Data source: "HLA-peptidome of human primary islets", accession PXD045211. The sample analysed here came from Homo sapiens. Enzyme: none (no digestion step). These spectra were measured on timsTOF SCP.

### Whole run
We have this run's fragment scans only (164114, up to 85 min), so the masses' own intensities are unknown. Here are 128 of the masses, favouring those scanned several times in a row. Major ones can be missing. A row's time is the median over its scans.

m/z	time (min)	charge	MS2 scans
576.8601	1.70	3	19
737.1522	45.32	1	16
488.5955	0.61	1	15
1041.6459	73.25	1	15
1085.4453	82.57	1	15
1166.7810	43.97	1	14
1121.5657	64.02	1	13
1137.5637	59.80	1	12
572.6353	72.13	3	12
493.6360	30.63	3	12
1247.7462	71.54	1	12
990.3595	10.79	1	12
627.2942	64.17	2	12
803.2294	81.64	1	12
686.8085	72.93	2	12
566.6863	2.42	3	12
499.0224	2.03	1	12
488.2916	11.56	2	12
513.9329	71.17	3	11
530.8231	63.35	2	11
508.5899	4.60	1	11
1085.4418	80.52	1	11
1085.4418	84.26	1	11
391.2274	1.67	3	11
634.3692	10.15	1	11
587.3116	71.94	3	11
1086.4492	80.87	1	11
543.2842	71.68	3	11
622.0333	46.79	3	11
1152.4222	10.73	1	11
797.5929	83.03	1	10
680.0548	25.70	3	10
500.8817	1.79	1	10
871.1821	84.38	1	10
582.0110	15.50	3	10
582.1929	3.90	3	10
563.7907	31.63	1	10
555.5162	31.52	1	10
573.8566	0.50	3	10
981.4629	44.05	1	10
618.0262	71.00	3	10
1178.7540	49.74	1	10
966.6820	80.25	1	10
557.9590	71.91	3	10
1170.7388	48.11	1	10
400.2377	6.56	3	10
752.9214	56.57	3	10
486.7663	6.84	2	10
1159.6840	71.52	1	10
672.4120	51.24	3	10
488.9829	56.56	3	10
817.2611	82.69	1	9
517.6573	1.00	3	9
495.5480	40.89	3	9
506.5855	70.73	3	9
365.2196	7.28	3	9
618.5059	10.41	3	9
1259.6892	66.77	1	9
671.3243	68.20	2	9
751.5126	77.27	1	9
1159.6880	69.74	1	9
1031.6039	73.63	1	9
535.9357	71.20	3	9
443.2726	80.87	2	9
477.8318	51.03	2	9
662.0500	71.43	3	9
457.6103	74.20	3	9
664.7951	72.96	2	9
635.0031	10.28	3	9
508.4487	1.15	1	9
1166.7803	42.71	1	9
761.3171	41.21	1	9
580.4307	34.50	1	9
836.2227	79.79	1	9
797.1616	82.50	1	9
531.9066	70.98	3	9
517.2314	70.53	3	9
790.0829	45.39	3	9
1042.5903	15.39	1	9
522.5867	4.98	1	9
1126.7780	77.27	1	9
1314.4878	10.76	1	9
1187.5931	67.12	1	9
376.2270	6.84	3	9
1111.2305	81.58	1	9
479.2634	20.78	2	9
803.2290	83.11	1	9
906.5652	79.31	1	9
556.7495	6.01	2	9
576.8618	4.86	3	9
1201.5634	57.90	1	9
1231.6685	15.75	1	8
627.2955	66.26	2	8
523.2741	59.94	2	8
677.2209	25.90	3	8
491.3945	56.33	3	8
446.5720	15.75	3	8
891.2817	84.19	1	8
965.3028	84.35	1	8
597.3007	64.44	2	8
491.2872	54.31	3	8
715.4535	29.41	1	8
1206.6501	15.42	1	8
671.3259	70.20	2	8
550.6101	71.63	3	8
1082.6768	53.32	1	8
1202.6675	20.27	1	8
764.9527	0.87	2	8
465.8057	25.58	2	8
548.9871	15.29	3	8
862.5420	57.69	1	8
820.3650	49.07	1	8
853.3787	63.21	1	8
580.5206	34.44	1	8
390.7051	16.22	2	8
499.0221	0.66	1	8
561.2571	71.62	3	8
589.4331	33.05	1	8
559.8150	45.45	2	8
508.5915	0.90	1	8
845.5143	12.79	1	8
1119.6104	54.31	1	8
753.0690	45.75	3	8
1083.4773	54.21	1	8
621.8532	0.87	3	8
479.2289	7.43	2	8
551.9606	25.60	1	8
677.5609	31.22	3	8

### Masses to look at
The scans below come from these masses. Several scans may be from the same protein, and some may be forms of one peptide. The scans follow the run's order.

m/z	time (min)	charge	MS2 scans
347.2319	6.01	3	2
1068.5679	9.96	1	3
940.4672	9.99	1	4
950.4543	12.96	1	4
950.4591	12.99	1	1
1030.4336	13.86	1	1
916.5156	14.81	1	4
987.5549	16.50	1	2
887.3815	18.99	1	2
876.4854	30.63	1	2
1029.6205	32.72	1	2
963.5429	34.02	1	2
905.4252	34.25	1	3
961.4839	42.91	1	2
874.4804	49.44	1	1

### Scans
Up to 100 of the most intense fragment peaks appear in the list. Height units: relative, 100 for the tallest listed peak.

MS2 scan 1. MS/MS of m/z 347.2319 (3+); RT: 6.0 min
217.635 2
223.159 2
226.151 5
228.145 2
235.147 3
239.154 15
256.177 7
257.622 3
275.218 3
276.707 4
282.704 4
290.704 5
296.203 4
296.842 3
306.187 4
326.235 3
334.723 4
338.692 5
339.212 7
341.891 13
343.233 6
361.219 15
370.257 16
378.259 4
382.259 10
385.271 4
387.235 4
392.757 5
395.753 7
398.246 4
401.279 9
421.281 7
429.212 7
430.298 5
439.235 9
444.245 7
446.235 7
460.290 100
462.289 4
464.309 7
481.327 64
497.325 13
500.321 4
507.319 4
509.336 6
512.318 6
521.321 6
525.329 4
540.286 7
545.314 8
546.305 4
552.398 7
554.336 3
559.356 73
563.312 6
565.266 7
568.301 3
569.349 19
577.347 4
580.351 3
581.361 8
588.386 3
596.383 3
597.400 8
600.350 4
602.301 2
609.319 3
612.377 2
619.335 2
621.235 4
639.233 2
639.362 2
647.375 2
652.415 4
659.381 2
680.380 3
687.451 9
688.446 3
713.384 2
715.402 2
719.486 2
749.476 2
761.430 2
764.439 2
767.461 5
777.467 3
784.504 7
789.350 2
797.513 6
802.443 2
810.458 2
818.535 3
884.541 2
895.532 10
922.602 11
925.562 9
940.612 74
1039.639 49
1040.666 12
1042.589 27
Likeliest peptide: VRPKVVRSV
Confidence: very strong, 99%
Interpreted peaks: 239.15 = b2-NH3 | 256.18 = b2 | 290.70 = b5 2+ | 361.22 = y3 | 382.26 = internal RPK | 392.76 = y7 2+ | 460.29 = y4 | 462.29 = y8-NH3 2+ | 464.31 = b4-NH3 | 481.33 = b4 | 559.36 = y5 | 687.45 = y6 | 688.45 = y6 iso1 | 784.50 = y7 | 818.54 = b7-NH3 | 922.60 = b8 | 940.61 = y8

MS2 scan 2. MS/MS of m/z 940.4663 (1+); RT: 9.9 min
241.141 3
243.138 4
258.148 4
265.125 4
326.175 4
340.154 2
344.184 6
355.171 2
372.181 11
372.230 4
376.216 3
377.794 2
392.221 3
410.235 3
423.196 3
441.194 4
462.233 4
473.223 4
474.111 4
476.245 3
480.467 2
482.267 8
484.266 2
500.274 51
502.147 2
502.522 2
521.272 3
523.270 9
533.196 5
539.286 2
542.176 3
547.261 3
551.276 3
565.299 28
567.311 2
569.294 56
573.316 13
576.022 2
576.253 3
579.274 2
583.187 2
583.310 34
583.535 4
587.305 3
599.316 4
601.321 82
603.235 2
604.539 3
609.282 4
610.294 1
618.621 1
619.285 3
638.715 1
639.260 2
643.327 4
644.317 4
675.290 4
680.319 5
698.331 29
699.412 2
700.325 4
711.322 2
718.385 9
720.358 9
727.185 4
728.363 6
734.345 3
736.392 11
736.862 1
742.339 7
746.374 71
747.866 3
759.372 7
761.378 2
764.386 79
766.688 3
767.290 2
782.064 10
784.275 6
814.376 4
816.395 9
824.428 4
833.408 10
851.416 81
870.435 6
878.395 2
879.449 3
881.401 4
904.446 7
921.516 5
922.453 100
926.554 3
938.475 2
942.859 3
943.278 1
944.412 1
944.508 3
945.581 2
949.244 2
Likeliest peptide: ELEKTYSA
Confidence: very strong, 99%
Interpreted peaks: 243.14 = b2 | 258.15 = internal EK | 340.15 = y3 | 344.18 = a3 | 372.18 = b3 | 423.20 = y4-H2O | 441.19 = y4 | 482.27 = b4-H2O | 500.27 = b4 | 551.28 = y5-H2O | 569.29 = y5 | 583.31 = b5-H2O | 601.32 = b5 | 680.32 = y6-H2O | 698.33 = y6 | 736.39 = a6 | 746.37 = b6-H2O | 764.39 = b6 | 833.41 = b7-H2O | 851.42 = b7 | 922.45 = parent-H2O

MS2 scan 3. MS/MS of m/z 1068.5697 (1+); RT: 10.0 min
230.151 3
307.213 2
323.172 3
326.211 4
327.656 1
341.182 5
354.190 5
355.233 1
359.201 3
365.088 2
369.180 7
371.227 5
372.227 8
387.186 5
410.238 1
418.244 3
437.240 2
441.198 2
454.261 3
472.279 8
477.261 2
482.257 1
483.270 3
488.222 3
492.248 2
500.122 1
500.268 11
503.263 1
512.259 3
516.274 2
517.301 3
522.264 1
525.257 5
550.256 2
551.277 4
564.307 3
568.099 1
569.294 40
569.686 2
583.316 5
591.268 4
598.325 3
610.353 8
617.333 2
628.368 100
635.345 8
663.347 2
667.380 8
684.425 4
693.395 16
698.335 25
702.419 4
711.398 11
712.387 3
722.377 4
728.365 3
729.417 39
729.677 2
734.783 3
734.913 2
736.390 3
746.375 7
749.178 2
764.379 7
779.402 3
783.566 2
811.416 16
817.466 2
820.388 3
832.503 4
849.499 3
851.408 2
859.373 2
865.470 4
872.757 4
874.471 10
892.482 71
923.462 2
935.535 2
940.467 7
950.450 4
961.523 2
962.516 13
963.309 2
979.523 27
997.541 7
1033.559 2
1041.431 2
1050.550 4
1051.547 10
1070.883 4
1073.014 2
Against scan 2, the neutral mass is about 128.10 Da heavier. Shared peaks include scan 2's y4, y5 and y6. Shifted by that mass: scan 2's b4 to 628.37 (b5 here), b5 to 729.42 (b6 here), b6 to 892.48 (b7 here), b7 to 979.52 (b8 here).
Likeliest peptide: KELEKTYSA
Confidence: very strong, 99%
Interpreted peaks: 230.15 = a2 | 371.23 = b3 | 441.20 = y4 | 472.28 = a4 | 482.26 = b4-H2O | 500.27 = b4 | 522.26 = internal EKTY | 551.28 = y5-H2O | 569.29 = y5 | 610.35 = b5-H2O | 628.37 = b5 | 698.34 = y6 | 711.40 = b6-H2O | 712.39 = b6-NH3 | 729.42 = b6 | 811.42 = y7 | 874.47 = b7-H2O | 892.48 = b7 | 940.47 = y8 | 979.52 = b8 | 1050.55 = parent-H2O | 1051.55 = parent-NH3

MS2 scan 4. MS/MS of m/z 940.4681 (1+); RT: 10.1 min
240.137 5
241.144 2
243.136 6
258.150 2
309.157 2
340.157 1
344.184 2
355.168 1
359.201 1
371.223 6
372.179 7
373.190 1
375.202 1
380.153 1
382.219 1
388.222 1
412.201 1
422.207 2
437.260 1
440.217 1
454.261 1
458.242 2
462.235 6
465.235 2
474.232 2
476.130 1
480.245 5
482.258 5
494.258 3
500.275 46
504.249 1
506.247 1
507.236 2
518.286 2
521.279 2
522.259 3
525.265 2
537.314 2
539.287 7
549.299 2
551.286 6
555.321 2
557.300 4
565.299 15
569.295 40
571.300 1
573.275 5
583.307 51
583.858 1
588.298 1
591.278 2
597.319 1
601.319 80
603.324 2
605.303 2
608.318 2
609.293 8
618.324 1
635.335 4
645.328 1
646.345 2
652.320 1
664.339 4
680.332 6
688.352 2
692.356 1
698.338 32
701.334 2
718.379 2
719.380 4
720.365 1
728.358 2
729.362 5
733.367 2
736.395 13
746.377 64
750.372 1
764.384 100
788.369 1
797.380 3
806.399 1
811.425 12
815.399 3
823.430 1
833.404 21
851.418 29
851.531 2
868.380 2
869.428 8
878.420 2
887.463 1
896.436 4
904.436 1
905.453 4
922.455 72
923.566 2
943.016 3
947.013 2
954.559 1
Same precursor as scan 2 and at about the same time. The peaks in common include that scan's b3, b4, b5, b6, b7, y3, y5 and y6.
Likeliest peptide: ELEKTYSA
Confidence: very strong, 99%
Interpreted peaks: 240.14 = internal EK-H2O | 241.14 = internal EK-H2O iso1 | 243.14 = b2 | 258.15 = internal EK | 340.16 = y3 | 344.18 = a3 | 372.18 = b3 | 480.25 = internal KTYS | 482.26 = b4-H2O | 500.28 = b4 | 522.26 = internal EKTY | 551.29 = y5-H2O | 569.30 = y5 | 583.31 = b5-H2O | 601.32 = b5 | 680.33 = y6-H2O | 698.34 = y6 | 736.40 = a6 | 746.38 = b6-H2O | 764.38 = b6 | 811.43 = y7 | 823.43 = a7 | 833.40 = b7-H2O | 851.42 = b7 | 922.46 = parent-H2O

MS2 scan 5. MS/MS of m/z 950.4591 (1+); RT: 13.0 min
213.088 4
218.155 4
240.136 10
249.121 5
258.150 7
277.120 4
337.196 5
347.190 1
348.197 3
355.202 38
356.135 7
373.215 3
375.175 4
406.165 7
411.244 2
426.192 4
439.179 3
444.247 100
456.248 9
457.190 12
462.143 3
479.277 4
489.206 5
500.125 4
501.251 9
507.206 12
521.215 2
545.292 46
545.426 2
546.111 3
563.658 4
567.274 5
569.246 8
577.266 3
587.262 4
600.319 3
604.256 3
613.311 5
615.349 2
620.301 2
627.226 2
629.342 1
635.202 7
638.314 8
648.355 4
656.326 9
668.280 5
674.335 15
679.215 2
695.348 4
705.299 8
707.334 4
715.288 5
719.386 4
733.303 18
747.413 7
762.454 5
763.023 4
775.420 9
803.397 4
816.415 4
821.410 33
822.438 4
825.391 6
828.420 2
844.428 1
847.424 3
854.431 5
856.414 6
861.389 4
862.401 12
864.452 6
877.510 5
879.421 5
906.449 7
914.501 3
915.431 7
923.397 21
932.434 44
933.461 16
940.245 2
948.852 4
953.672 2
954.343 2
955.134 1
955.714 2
Likeliest peptide: EFETPEKA
Confidence: very strong, 99%
Interpreted peaks: 218.16 = y2 | 249.12 = a2 | 277.12 = b2 | 347.19 = y3 | 355.20 = internal PEK | 406.17 = b3 | 444.25 = y4 | 456.25 = internal TPEK | 457.19 = internal ETPE | 489.21 = b4-H2O | 507.21 = b4 | 545.29 = y5 | 604.26 = b5 | 656.33 = y6-H2O | 674.34 = y6 | 705.30 = a6 | 715.29 = b6-H2O | 733.30 = b6 | 803.40 = y7-H2O | 821.41 = y7 | 861.39 = b7 | 932.43 = parent-H2O

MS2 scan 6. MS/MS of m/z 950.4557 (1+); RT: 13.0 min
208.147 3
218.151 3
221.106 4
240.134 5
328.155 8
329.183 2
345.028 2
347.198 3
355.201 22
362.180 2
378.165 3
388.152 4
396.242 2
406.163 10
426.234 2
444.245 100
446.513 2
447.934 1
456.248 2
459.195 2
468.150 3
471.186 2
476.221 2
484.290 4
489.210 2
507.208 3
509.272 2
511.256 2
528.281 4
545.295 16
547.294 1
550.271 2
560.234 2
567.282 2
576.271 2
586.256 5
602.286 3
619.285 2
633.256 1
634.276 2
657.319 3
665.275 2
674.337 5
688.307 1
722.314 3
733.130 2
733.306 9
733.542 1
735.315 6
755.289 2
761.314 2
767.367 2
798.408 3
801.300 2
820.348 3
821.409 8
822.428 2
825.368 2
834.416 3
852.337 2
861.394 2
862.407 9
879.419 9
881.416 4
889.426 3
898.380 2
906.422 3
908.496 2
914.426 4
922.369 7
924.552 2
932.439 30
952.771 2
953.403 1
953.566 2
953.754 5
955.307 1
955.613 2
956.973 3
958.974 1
Same precursor as scan 5 and at about the same time. The peaks in common include that scan's b6, b7, y2, y3, y4, y5, y6 and y7.
Likeliest peptide: EFETPEKA
Confidence: very strong, 99%
Interpreted peaks: 218.15 = y2 | 328.16 = internal ETP | 329.18 = y3-H2O | 347.20 = y3 | 355.20 = internal PEK | 378.17 = a3 | 406.16 = b3 | 426.23 = y4-H2O | 444.25 = y4 | 456.25 = internal TPEK | 507.21 = b4 | 545.30 = y5 | 586.26 = b5-H2O | 657.32 = y6-NH3 | 674.34 = y6 | 733.31 = b6 | 821.41 = y7 | 861.39 = b7 | 932.44 = parent-H2O

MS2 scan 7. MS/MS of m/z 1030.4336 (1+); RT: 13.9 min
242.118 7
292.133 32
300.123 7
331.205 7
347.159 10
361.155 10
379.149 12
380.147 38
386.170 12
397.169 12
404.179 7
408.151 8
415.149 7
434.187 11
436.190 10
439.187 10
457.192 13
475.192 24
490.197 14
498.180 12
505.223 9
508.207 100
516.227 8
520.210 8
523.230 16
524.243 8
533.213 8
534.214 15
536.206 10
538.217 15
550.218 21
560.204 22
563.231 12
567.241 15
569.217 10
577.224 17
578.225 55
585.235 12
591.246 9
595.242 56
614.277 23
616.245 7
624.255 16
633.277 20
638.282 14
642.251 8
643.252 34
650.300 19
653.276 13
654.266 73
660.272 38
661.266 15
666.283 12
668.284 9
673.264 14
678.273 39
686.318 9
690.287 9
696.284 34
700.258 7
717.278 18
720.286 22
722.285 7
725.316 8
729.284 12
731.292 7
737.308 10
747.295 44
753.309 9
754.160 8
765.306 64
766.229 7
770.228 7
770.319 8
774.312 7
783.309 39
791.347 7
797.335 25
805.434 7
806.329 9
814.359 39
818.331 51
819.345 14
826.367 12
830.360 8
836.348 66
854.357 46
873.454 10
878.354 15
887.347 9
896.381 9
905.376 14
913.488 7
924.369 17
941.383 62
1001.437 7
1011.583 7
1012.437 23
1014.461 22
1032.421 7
Likeliest peptide: SEYQSTSASA
Confidence: very strong, 99%
Interpreted peaks: 292.13 = internal YQ | 347.16 = internal STSA | 380.15 = b3 | 404.18 = internal QSTS | 505.22 = y6-H2O | 508.21 = b4 | 523.23 = y6 | 567.24 = a5 | 577.22 = b5-H2O | 578.23 = b5-NH3 | 595.24 = b5 | 633.28 = y7-H2O | 668.28 = a6 | 678.27 = b6-H2O | 696.28 = b6 | 765.31 = b7-H2O | 783.31 = b7 | 797.34 = y8-NH3 | 814.36 = y8 | 826.37 = a8 | 836.35 = b8-H2O | 854.36 = b8 | 924.37 = b9-NH3 | 941.38 = b9 | 1012.44 = parent-H2O

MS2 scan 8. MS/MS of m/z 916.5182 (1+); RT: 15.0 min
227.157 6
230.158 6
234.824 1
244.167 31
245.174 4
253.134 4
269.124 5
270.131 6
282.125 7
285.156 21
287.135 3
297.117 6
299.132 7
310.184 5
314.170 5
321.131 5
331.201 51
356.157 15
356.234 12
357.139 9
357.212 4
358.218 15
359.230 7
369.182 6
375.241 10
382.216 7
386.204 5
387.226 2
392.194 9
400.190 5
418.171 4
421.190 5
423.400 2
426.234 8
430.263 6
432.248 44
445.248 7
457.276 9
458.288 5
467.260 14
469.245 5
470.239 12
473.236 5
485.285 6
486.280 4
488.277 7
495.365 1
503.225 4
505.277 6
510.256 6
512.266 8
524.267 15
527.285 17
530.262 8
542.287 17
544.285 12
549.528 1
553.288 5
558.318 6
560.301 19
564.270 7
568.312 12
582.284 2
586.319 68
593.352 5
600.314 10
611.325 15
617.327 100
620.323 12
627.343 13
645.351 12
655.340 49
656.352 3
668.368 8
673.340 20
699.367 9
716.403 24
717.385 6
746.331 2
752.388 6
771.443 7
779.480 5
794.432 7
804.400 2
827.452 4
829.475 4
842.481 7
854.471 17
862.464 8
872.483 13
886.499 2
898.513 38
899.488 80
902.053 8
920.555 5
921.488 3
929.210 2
Likeliest peptide: SLVGQTSPK
Confidence: very strong, 99%
Interpreted peaks: 244.17 = y2 | 245.17 = y2 iso1 | 269.12 = internal GQT-H2O | 285.16 = internal VGQ | 287.14 = internal GQT | 331.20 = y3 | 357.21 = b4 | 386.20 = internal VGQT | 432.25 = y4 | 457.28 = a5 | 467.26 = b5-H2O | 485.29 = b5 | 486.28 = b5 iso1 | 542.29 = y5-H2O | 558.32 = a6 | 560.30 = y5 | 568.31 = b6-H2O | 586.32 = b6 | 600.31 = y6-NH3 | 617.33 = y6 | 645.35 = a7 | 655.34 = b7-H2O | 656.35 = b7-H2O iso1 | 673.34 = b7 | 699.37 = y7-NH3 | 716.40 = y7 | 752.39 = b8-H2O | 829.48 = y8 | 898.51 = parent-H2O | 899.49 = parent-NH3

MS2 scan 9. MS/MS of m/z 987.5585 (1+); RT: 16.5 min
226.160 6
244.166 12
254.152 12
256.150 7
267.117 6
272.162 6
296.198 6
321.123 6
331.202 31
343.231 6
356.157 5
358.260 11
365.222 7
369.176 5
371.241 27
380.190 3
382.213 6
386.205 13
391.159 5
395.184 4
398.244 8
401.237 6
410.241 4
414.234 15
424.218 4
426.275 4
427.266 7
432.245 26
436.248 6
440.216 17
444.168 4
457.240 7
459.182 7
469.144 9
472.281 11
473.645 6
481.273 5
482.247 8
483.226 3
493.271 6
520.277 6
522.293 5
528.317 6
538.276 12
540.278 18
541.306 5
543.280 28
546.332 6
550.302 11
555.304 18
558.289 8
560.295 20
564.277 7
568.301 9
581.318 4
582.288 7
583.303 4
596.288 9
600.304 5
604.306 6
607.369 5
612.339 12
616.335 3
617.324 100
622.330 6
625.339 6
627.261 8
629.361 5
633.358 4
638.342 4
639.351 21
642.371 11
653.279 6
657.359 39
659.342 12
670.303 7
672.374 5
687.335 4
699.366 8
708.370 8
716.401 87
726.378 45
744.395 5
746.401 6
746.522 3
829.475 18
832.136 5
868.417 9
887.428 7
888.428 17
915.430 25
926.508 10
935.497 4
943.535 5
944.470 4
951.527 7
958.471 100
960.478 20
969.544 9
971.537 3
Relative to scan 8, the neutral mass is about 71.04 Da heavier. Recurring here: that scan's y2, y3, y4, y5, y6, y7 and y8. Moved by the same mass: that scan's b6 to 657.36 (b7 here), b7 to 744.40 (b8 here).
Likeliest peptide: ASLVGQTSPK
Confidence: very strong, 99%
Interpreted peaks: 226.16 = y2-H2O | 244.17 = y2 | 272.16 = b3 | 331.20 = y3 | 343.23 = a4 | 371.24 = b4 | 386.21 = internal VGQT | 398.24 = internal LVGQ | 410.24 = b5-H2O | 414.23 = y4-H2O | 432.25 = y4 | 543.28 = y5-NH3 | 560.30 = y5 | 600.30 = y6-NH3 | 617.32 = y6 | 629.36 = a7 | 639.35 = b7-H2O | 657.36 = b7 | 699.37 = y7-NH3 | 716.40 = y7 | 726.38 = b8-H2O | 744.40 = b8 | 829.48 = y8 | 969.54 = parent-H2O

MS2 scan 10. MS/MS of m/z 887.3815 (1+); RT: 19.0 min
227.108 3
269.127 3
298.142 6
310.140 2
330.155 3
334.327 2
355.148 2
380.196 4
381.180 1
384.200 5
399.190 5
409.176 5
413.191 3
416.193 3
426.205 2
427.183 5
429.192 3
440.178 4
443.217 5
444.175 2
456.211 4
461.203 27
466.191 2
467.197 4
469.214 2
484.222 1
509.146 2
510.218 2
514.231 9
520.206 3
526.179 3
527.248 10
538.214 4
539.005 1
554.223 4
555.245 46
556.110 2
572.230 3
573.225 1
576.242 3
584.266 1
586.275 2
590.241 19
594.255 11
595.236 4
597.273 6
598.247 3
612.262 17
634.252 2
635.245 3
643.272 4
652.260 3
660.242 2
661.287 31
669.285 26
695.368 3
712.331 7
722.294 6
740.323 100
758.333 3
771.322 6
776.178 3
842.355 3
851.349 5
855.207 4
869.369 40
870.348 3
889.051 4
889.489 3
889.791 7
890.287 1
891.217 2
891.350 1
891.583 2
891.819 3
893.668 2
Likeliest peptide: PEAEQGGAE
Confidence: very strong, 99%
Interpreted peaks: 227.11 = b2 | 298.14 = b3 | 399.19 = a4 | 409.18 = b4-H2O | 427.18 = b4 | 444.18 = y5-NH3 | 461.20 = y5 | 527.25 = a5 | 538.21 = b5-NH3 | 555.25 = b5 | 572.23 = y6-H2O | 573.23 = y6-NH3 | 584.27 = a6 | 590.24 = y6 | 594.26 = b6-H2O | 595.24 = b6-NH3 | 612.26 = b6 | 643.27 = y7-H2O | 652.26 = b7-NH3 | 661.29 = y7 | 669.29 = b7 | 712.33 = a8 | 740.32 = b8 | 869.37 = parent-H2O | 870.35 = parent-NH3

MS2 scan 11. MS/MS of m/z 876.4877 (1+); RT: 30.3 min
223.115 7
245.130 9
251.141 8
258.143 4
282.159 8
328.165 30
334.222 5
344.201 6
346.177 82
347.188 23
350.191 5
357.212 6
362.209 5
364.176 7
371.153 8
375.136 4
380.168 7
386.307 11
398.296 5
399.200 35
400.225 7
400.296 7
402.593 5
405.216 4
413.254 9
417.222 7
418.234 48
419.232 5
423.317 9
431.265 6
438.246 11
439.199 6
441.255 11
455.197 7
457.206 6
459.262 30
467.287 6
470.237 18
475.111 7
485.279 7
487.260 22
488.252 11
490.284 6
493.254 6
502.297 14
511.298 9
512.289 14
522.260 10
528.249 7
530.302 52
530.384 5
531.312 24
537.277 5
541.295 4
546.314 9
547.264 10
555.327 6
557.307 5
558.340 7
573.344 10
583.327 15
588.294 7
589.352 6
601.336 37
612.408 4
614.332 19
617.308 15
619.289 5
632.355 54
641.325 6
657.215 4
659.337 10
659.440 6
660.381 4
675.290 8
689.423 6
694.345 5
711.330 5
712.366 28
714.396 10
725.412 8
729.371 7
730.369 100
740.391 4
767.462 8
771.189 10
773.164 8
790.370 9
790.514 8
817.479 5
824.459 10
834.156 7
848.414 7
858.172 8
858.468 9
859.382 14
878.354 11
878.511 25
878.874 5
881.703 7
Likeliest peptide: PFTIAAEK
Confidence: very strong, 99%
Interpreted peaks: 245.13 = b2 | 258.14 = y2-H2O | 344.20 = internal FTI-H2O | 346.18 = b3 | 347.19 = y3 | 357.21 = internal TIAA | 362.21 = internal FTI | 400.23 = y4-H2O | 418.23 = y4 | 419.23 = y4 iso1 | 431.27 = a4 | 441.26 = b4-H2O | 459.26 = b4 | 502.30 = a5 | 512.29 = b5-H2O | 530.30 = b5 | 531.31 = y5 | 573.34 = a6 | 583.33 = b6-H2O | 601.34 = b6 | 614.33 = y6-H2O | 632.36 = y6 | 712.37 = b7-H2O | 730.37 = b7 | 858.47 = parent-H2O

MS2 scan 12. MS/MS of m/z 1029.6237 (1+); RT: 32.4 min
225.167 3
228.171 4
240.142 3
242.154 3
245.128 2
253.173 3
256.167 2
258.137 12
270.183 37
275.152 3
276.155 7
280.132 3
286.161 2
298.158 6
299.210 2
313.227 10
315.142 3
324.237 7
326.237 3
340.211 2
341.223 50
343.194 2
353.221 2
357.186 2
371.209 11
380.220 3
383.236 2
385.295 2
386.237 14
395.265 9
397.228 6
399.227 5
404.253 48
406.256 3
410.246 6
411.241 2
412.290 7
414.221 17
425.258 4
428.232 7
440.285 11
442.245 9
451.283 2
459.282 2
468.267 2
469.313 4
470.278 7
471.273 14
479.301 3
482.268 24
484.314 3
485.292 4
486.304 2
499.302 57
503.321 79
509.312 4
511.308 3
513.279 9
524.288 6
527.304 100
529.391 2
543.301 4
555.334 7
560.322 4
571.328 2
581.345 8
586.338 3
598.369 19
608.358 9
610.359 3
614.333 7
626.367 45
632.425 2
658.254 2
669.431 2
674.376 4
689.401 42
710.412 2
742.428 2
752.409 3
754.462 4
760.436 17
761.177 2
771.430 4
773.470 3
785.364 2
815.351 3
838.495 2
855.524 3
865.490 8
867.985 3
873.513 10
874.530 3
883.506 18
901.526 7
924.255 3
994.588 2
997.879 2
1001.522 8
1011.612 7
Likeliest peptide: GVLAWVKEK
Confidence: very strong, 99%
Interpreted peaks: 228.17 = internal VK | 270.18 = b3 | 276.16 = y2 | 286.16 = internal WV | 313.23 = a4 | 341.22 = b4 | 371.21 = internal LAW | 386.24 = y3-H2O | 404.25 = y3 | 470.28 = internal VLAW | 485.29 = internal AWVK | 486.30 = internal AWVK iso1 | 499.30 = a5 | 503.32 = y4 | 527.30 = b5 | 543.30 = internal WVKE | 598.37 = a6 | 608.36 = b6-H2O | 626.37 = b6 | 689.40 = y5 | 742.43 = y6-H2O | 754.46 = b7 | 760.44 = y6 | 855.52 = y7-H2O | 865.49 = b8-H2O | 873.51 = y7 | 874.53 = y7 iso1 | 883.51 = b8 | 1011.61 = parent-H2O

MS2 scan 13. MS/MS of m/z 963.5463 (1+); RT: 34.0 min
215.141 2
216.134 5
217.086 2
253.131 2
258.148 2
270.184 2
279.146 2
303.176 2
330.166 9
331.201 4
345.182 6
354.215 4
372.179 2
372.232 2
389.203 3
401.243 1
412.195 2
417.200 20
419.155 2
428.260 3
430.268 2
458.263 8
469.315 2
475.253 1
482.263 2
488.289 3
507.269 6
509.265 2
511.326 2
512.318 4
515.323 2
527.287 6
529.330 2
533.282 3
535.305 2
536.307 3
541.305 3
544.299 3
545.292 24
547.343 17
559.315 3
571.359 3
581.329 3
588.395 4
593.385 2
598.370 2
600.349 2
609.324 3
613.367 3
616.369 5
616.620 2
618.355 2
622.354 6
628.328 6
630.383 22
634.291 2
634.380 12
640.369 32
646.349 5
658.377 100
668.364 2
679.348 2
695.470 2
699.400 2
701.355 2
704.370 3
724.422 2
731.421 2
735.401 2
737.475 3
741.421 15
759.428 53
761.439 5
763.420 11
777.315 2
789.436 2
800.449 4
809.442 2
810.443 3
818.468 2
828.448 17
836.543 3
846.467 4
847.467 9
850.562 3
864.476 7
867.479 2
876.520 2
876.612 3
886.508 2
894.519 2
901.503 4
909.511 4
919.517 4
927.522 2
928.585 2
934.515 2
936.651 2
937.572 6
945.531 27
Likeliest peptide: SLESKLTSV
Confidence: very strong, 99%
Interpreted peaks: 215.14 = internal LT | 216.13 = internal SK | 217.09 = internal ES | 330.17 = b3 | 345.18 = internal ESK | 389.20 = a4 | 401.24 = y4-H2O | 417.20 = b4 | 430.27 = internal SKLT | 458.26 = internal LESK | 527.29 = b5-H2O | 529.33 = y5-H2O | 545.29 = b5 | 547.34 = y5 | 616.37 = y6-H2O | 630.38 = a6 | 634.38 = y6 | 640.37 = b6-H2O | 658.38 = b6 | 731.42 = a7 | 741.42 = b7-H2O | 759.43 = b7 | 763.42 = y7 | 818.47 = a8 | 828.45 = b8-H2O | 846.47 = b8 | 876.52 = y8 | 945.53 = parent-H2O

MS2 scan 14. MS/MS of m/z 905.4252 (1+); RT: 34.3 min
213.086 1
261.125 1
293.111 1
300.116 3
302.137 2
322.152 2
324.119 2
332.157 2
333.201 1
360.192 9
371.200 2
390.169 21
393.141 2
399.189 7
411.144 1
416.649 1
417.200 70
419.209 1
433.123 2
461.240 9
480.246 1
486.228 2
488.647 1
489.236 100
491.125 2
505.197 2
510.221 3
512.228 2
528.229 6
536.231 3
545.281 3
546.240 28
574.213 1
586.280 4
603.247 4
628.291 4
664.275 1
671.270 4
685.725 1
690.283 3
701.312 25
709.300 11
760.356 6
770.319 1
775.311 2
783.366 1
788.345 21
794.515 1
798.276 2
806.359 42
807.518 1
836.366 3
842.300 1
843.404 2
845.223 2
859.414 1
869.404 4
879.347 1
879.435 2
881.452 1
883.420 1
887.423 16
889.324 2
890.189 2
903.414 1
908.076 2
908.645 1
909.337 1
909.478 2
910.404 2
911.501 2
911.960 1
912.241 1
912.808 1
Likeliest peptide: VPYEPDSV
Confidence: very strong, 99%
Interpreted peaks: 213.09 = internal PD | 261.13 = internal PY | 293.11 = internal YE | 300.12 = internal PDS | 302.14 = y3-H2O | 360.19 = b3 | 390.17 = internal PYE | 399.19 = y4-H2O | 417.20 = y4 | 461.24 = a4 | 489.24 = b4 | 505.20 = internal YEPD | 528.23 = y5-H2O | 546.24 = y5 | 586.28 = b5 | 701.31 = b6 | 709.30 = y6 | 760.36 = a7 | 770.32 = b7-H2O | 788.35 = b7 | 806.36 = y7 | 887.42 = parent-H2O

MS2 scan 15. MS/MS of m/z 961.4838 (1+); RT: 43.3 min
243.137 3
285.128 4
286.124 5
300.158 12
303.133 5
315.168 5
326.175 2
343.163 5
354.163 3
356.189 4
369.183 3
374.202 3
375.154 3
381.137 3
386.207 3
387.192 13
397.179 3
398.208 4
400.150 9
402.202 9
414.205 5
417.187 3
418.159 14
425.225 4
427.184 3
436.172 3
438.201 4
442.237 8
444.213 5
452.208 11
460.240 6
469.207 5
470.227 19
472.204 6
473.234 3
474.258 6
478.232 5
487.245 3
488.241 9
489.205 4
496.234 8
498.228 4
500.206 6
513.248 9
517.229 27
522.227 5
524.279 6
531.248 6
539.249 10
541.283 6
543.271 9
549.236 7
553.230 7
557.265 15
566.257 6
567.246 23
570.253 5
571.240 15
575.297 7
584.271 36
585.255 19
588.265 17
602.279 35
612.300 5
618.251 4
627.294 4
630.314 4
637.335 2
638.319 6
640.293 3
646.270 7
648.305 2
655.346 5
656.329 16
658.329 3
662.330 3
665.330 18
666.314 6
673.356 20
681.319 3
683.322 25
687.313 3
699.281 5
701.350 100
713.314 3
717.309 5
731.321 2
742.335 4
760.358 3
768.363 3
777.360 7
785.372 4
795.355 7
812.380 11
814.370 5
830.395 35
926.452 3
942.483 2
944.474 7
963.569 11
Likeliest peptide: ALDSTNVEL
Confidence: very strong, 99%
Interpreted peaks: 243.14 = y2-H2O | 300.16 = b3 | 303.13 = internal STN | 315.17 = internal TNV | 343.16 = internal NVE | 369.18 = b4-H2O | 387.19 = b4 | 402.20 = internal STNV | 418.16 = internal DSTN | 444.21 = internal TNVE | 460.24 = a5 | 470.23 = b5-H2O | 474.26 = y4 | 488.24 = b5 | 575.30 = y5 | 584.27 = b6-H2O | 585.26 = b6-NH3 | 602.28 = b6 | 662.33 = y6 | 673.36 = a7 | 683.32 = b7-H2O | 701.35 = b7 | 760.36 = y7-NH3 | 777.36 = y7 | 812.38 = b8-H2O | 830.40 = b8 | 944.47 = parent-NH3

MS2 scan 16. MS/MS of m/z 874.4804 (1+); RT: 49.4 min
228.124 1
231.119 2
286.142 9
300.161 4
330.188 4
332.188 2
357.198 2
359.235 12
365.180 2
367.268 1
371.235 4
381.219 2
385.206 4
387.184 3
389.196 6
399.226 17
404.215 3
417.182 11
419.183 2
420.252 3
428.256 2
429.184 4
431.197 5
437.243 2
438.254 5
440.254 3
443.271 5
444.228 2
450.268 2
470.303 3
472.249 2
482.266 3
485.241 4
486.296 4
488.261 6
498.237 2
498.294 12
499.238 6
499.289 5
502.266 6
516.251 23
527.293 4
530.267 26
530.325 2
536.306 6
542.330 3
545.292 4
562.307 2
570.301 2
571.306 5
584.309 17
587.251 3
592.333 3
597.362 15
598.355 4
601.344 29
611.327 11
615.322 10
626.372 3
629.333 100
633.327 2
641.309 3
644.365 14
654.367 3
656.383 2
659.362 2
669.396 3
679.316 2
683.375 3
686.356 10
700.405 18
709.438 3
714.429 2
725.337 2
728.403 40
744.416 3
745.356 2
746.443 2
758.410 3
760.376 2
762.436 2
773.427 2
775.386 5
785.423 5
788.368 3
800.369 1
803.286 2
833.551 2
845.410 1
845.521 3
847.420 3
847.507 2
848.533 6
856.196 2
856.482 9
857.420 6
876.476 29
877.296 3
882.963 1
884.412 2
Likeliest peptide: VMVGELVGA
Confidence: very strong, 99%
Interpreted peaks: 231.12 = b2 | 286.14 = internal VGE | 300.16 = internal GEL | 330.19 = b3 | 359.24 = y4 | 399.23 = internal VGEL | 417.18 = internal MVGE | 488.26 = y5 | 498.24 = b5-H2O | 516.25 = b5 | 527.29 = y6-H2O | 545.29 = y6 | 601.34 = a6 | 611.33 = b6-H2O | 629.33 = b6 | 644.37 = y7 | 700.41 = a7 | 728.40 = b7 | 775.39 = y8 | 785.42 = b8 | 856.48 = parent-H2O

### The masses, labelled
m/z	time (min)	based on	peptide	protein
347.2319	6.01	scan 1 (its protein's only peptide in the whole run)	VRPKVVRSV	MCM3 (rests on one peptide)
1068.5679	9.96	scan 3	KELEKTYSA	LMNA
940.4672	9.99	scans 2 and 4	ELEKTYSA	LMNA
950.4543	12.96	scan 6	EFETPEKA	NOP58
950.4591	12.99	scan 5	EFETPEKA	NOP58
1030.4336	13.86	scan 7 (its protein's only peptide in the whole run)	SEYQSTSASA	MARCHF7 (rests on one peptide)
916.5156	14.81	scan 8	SLVGQTSPK	NOP58
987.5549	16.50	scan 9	ASLVGQTSPK	NOP58
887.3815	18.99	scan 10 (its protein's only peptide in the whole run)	PEAEQGGAE	YBX1 (rests on one peptide)
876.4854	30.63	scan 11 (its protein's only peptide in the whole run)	PFTIAAEK	TAP2 (rests on one peptide)
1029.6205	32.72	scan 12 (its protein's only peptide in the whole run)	GVLAWVKEK	IL32 (rests on one peptide)
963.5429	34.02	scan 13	SLESKLTSV	ADGRG1
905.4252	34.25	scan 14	VPYEPDSV	IST1
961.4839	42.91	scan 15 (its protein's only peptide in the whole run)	ALDSTNVEL	RAB25 (rests on one peptide)
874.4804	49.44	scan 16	VMVGELVGA	NOP58

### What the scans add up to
- Scans 2, 3 and 4: 2 peptides of Prelamin-A/C (LMNA, P02545). These scans cover residues 261-269 of its 664 residues.
- Scans 5, 6, 8, 9 and 16: 4 peptides of Nucleolar protein 58 (NOP58, Q9Y2X3). These scans cover residues 31-38, 288-296 and 344-353 of its 529 residues.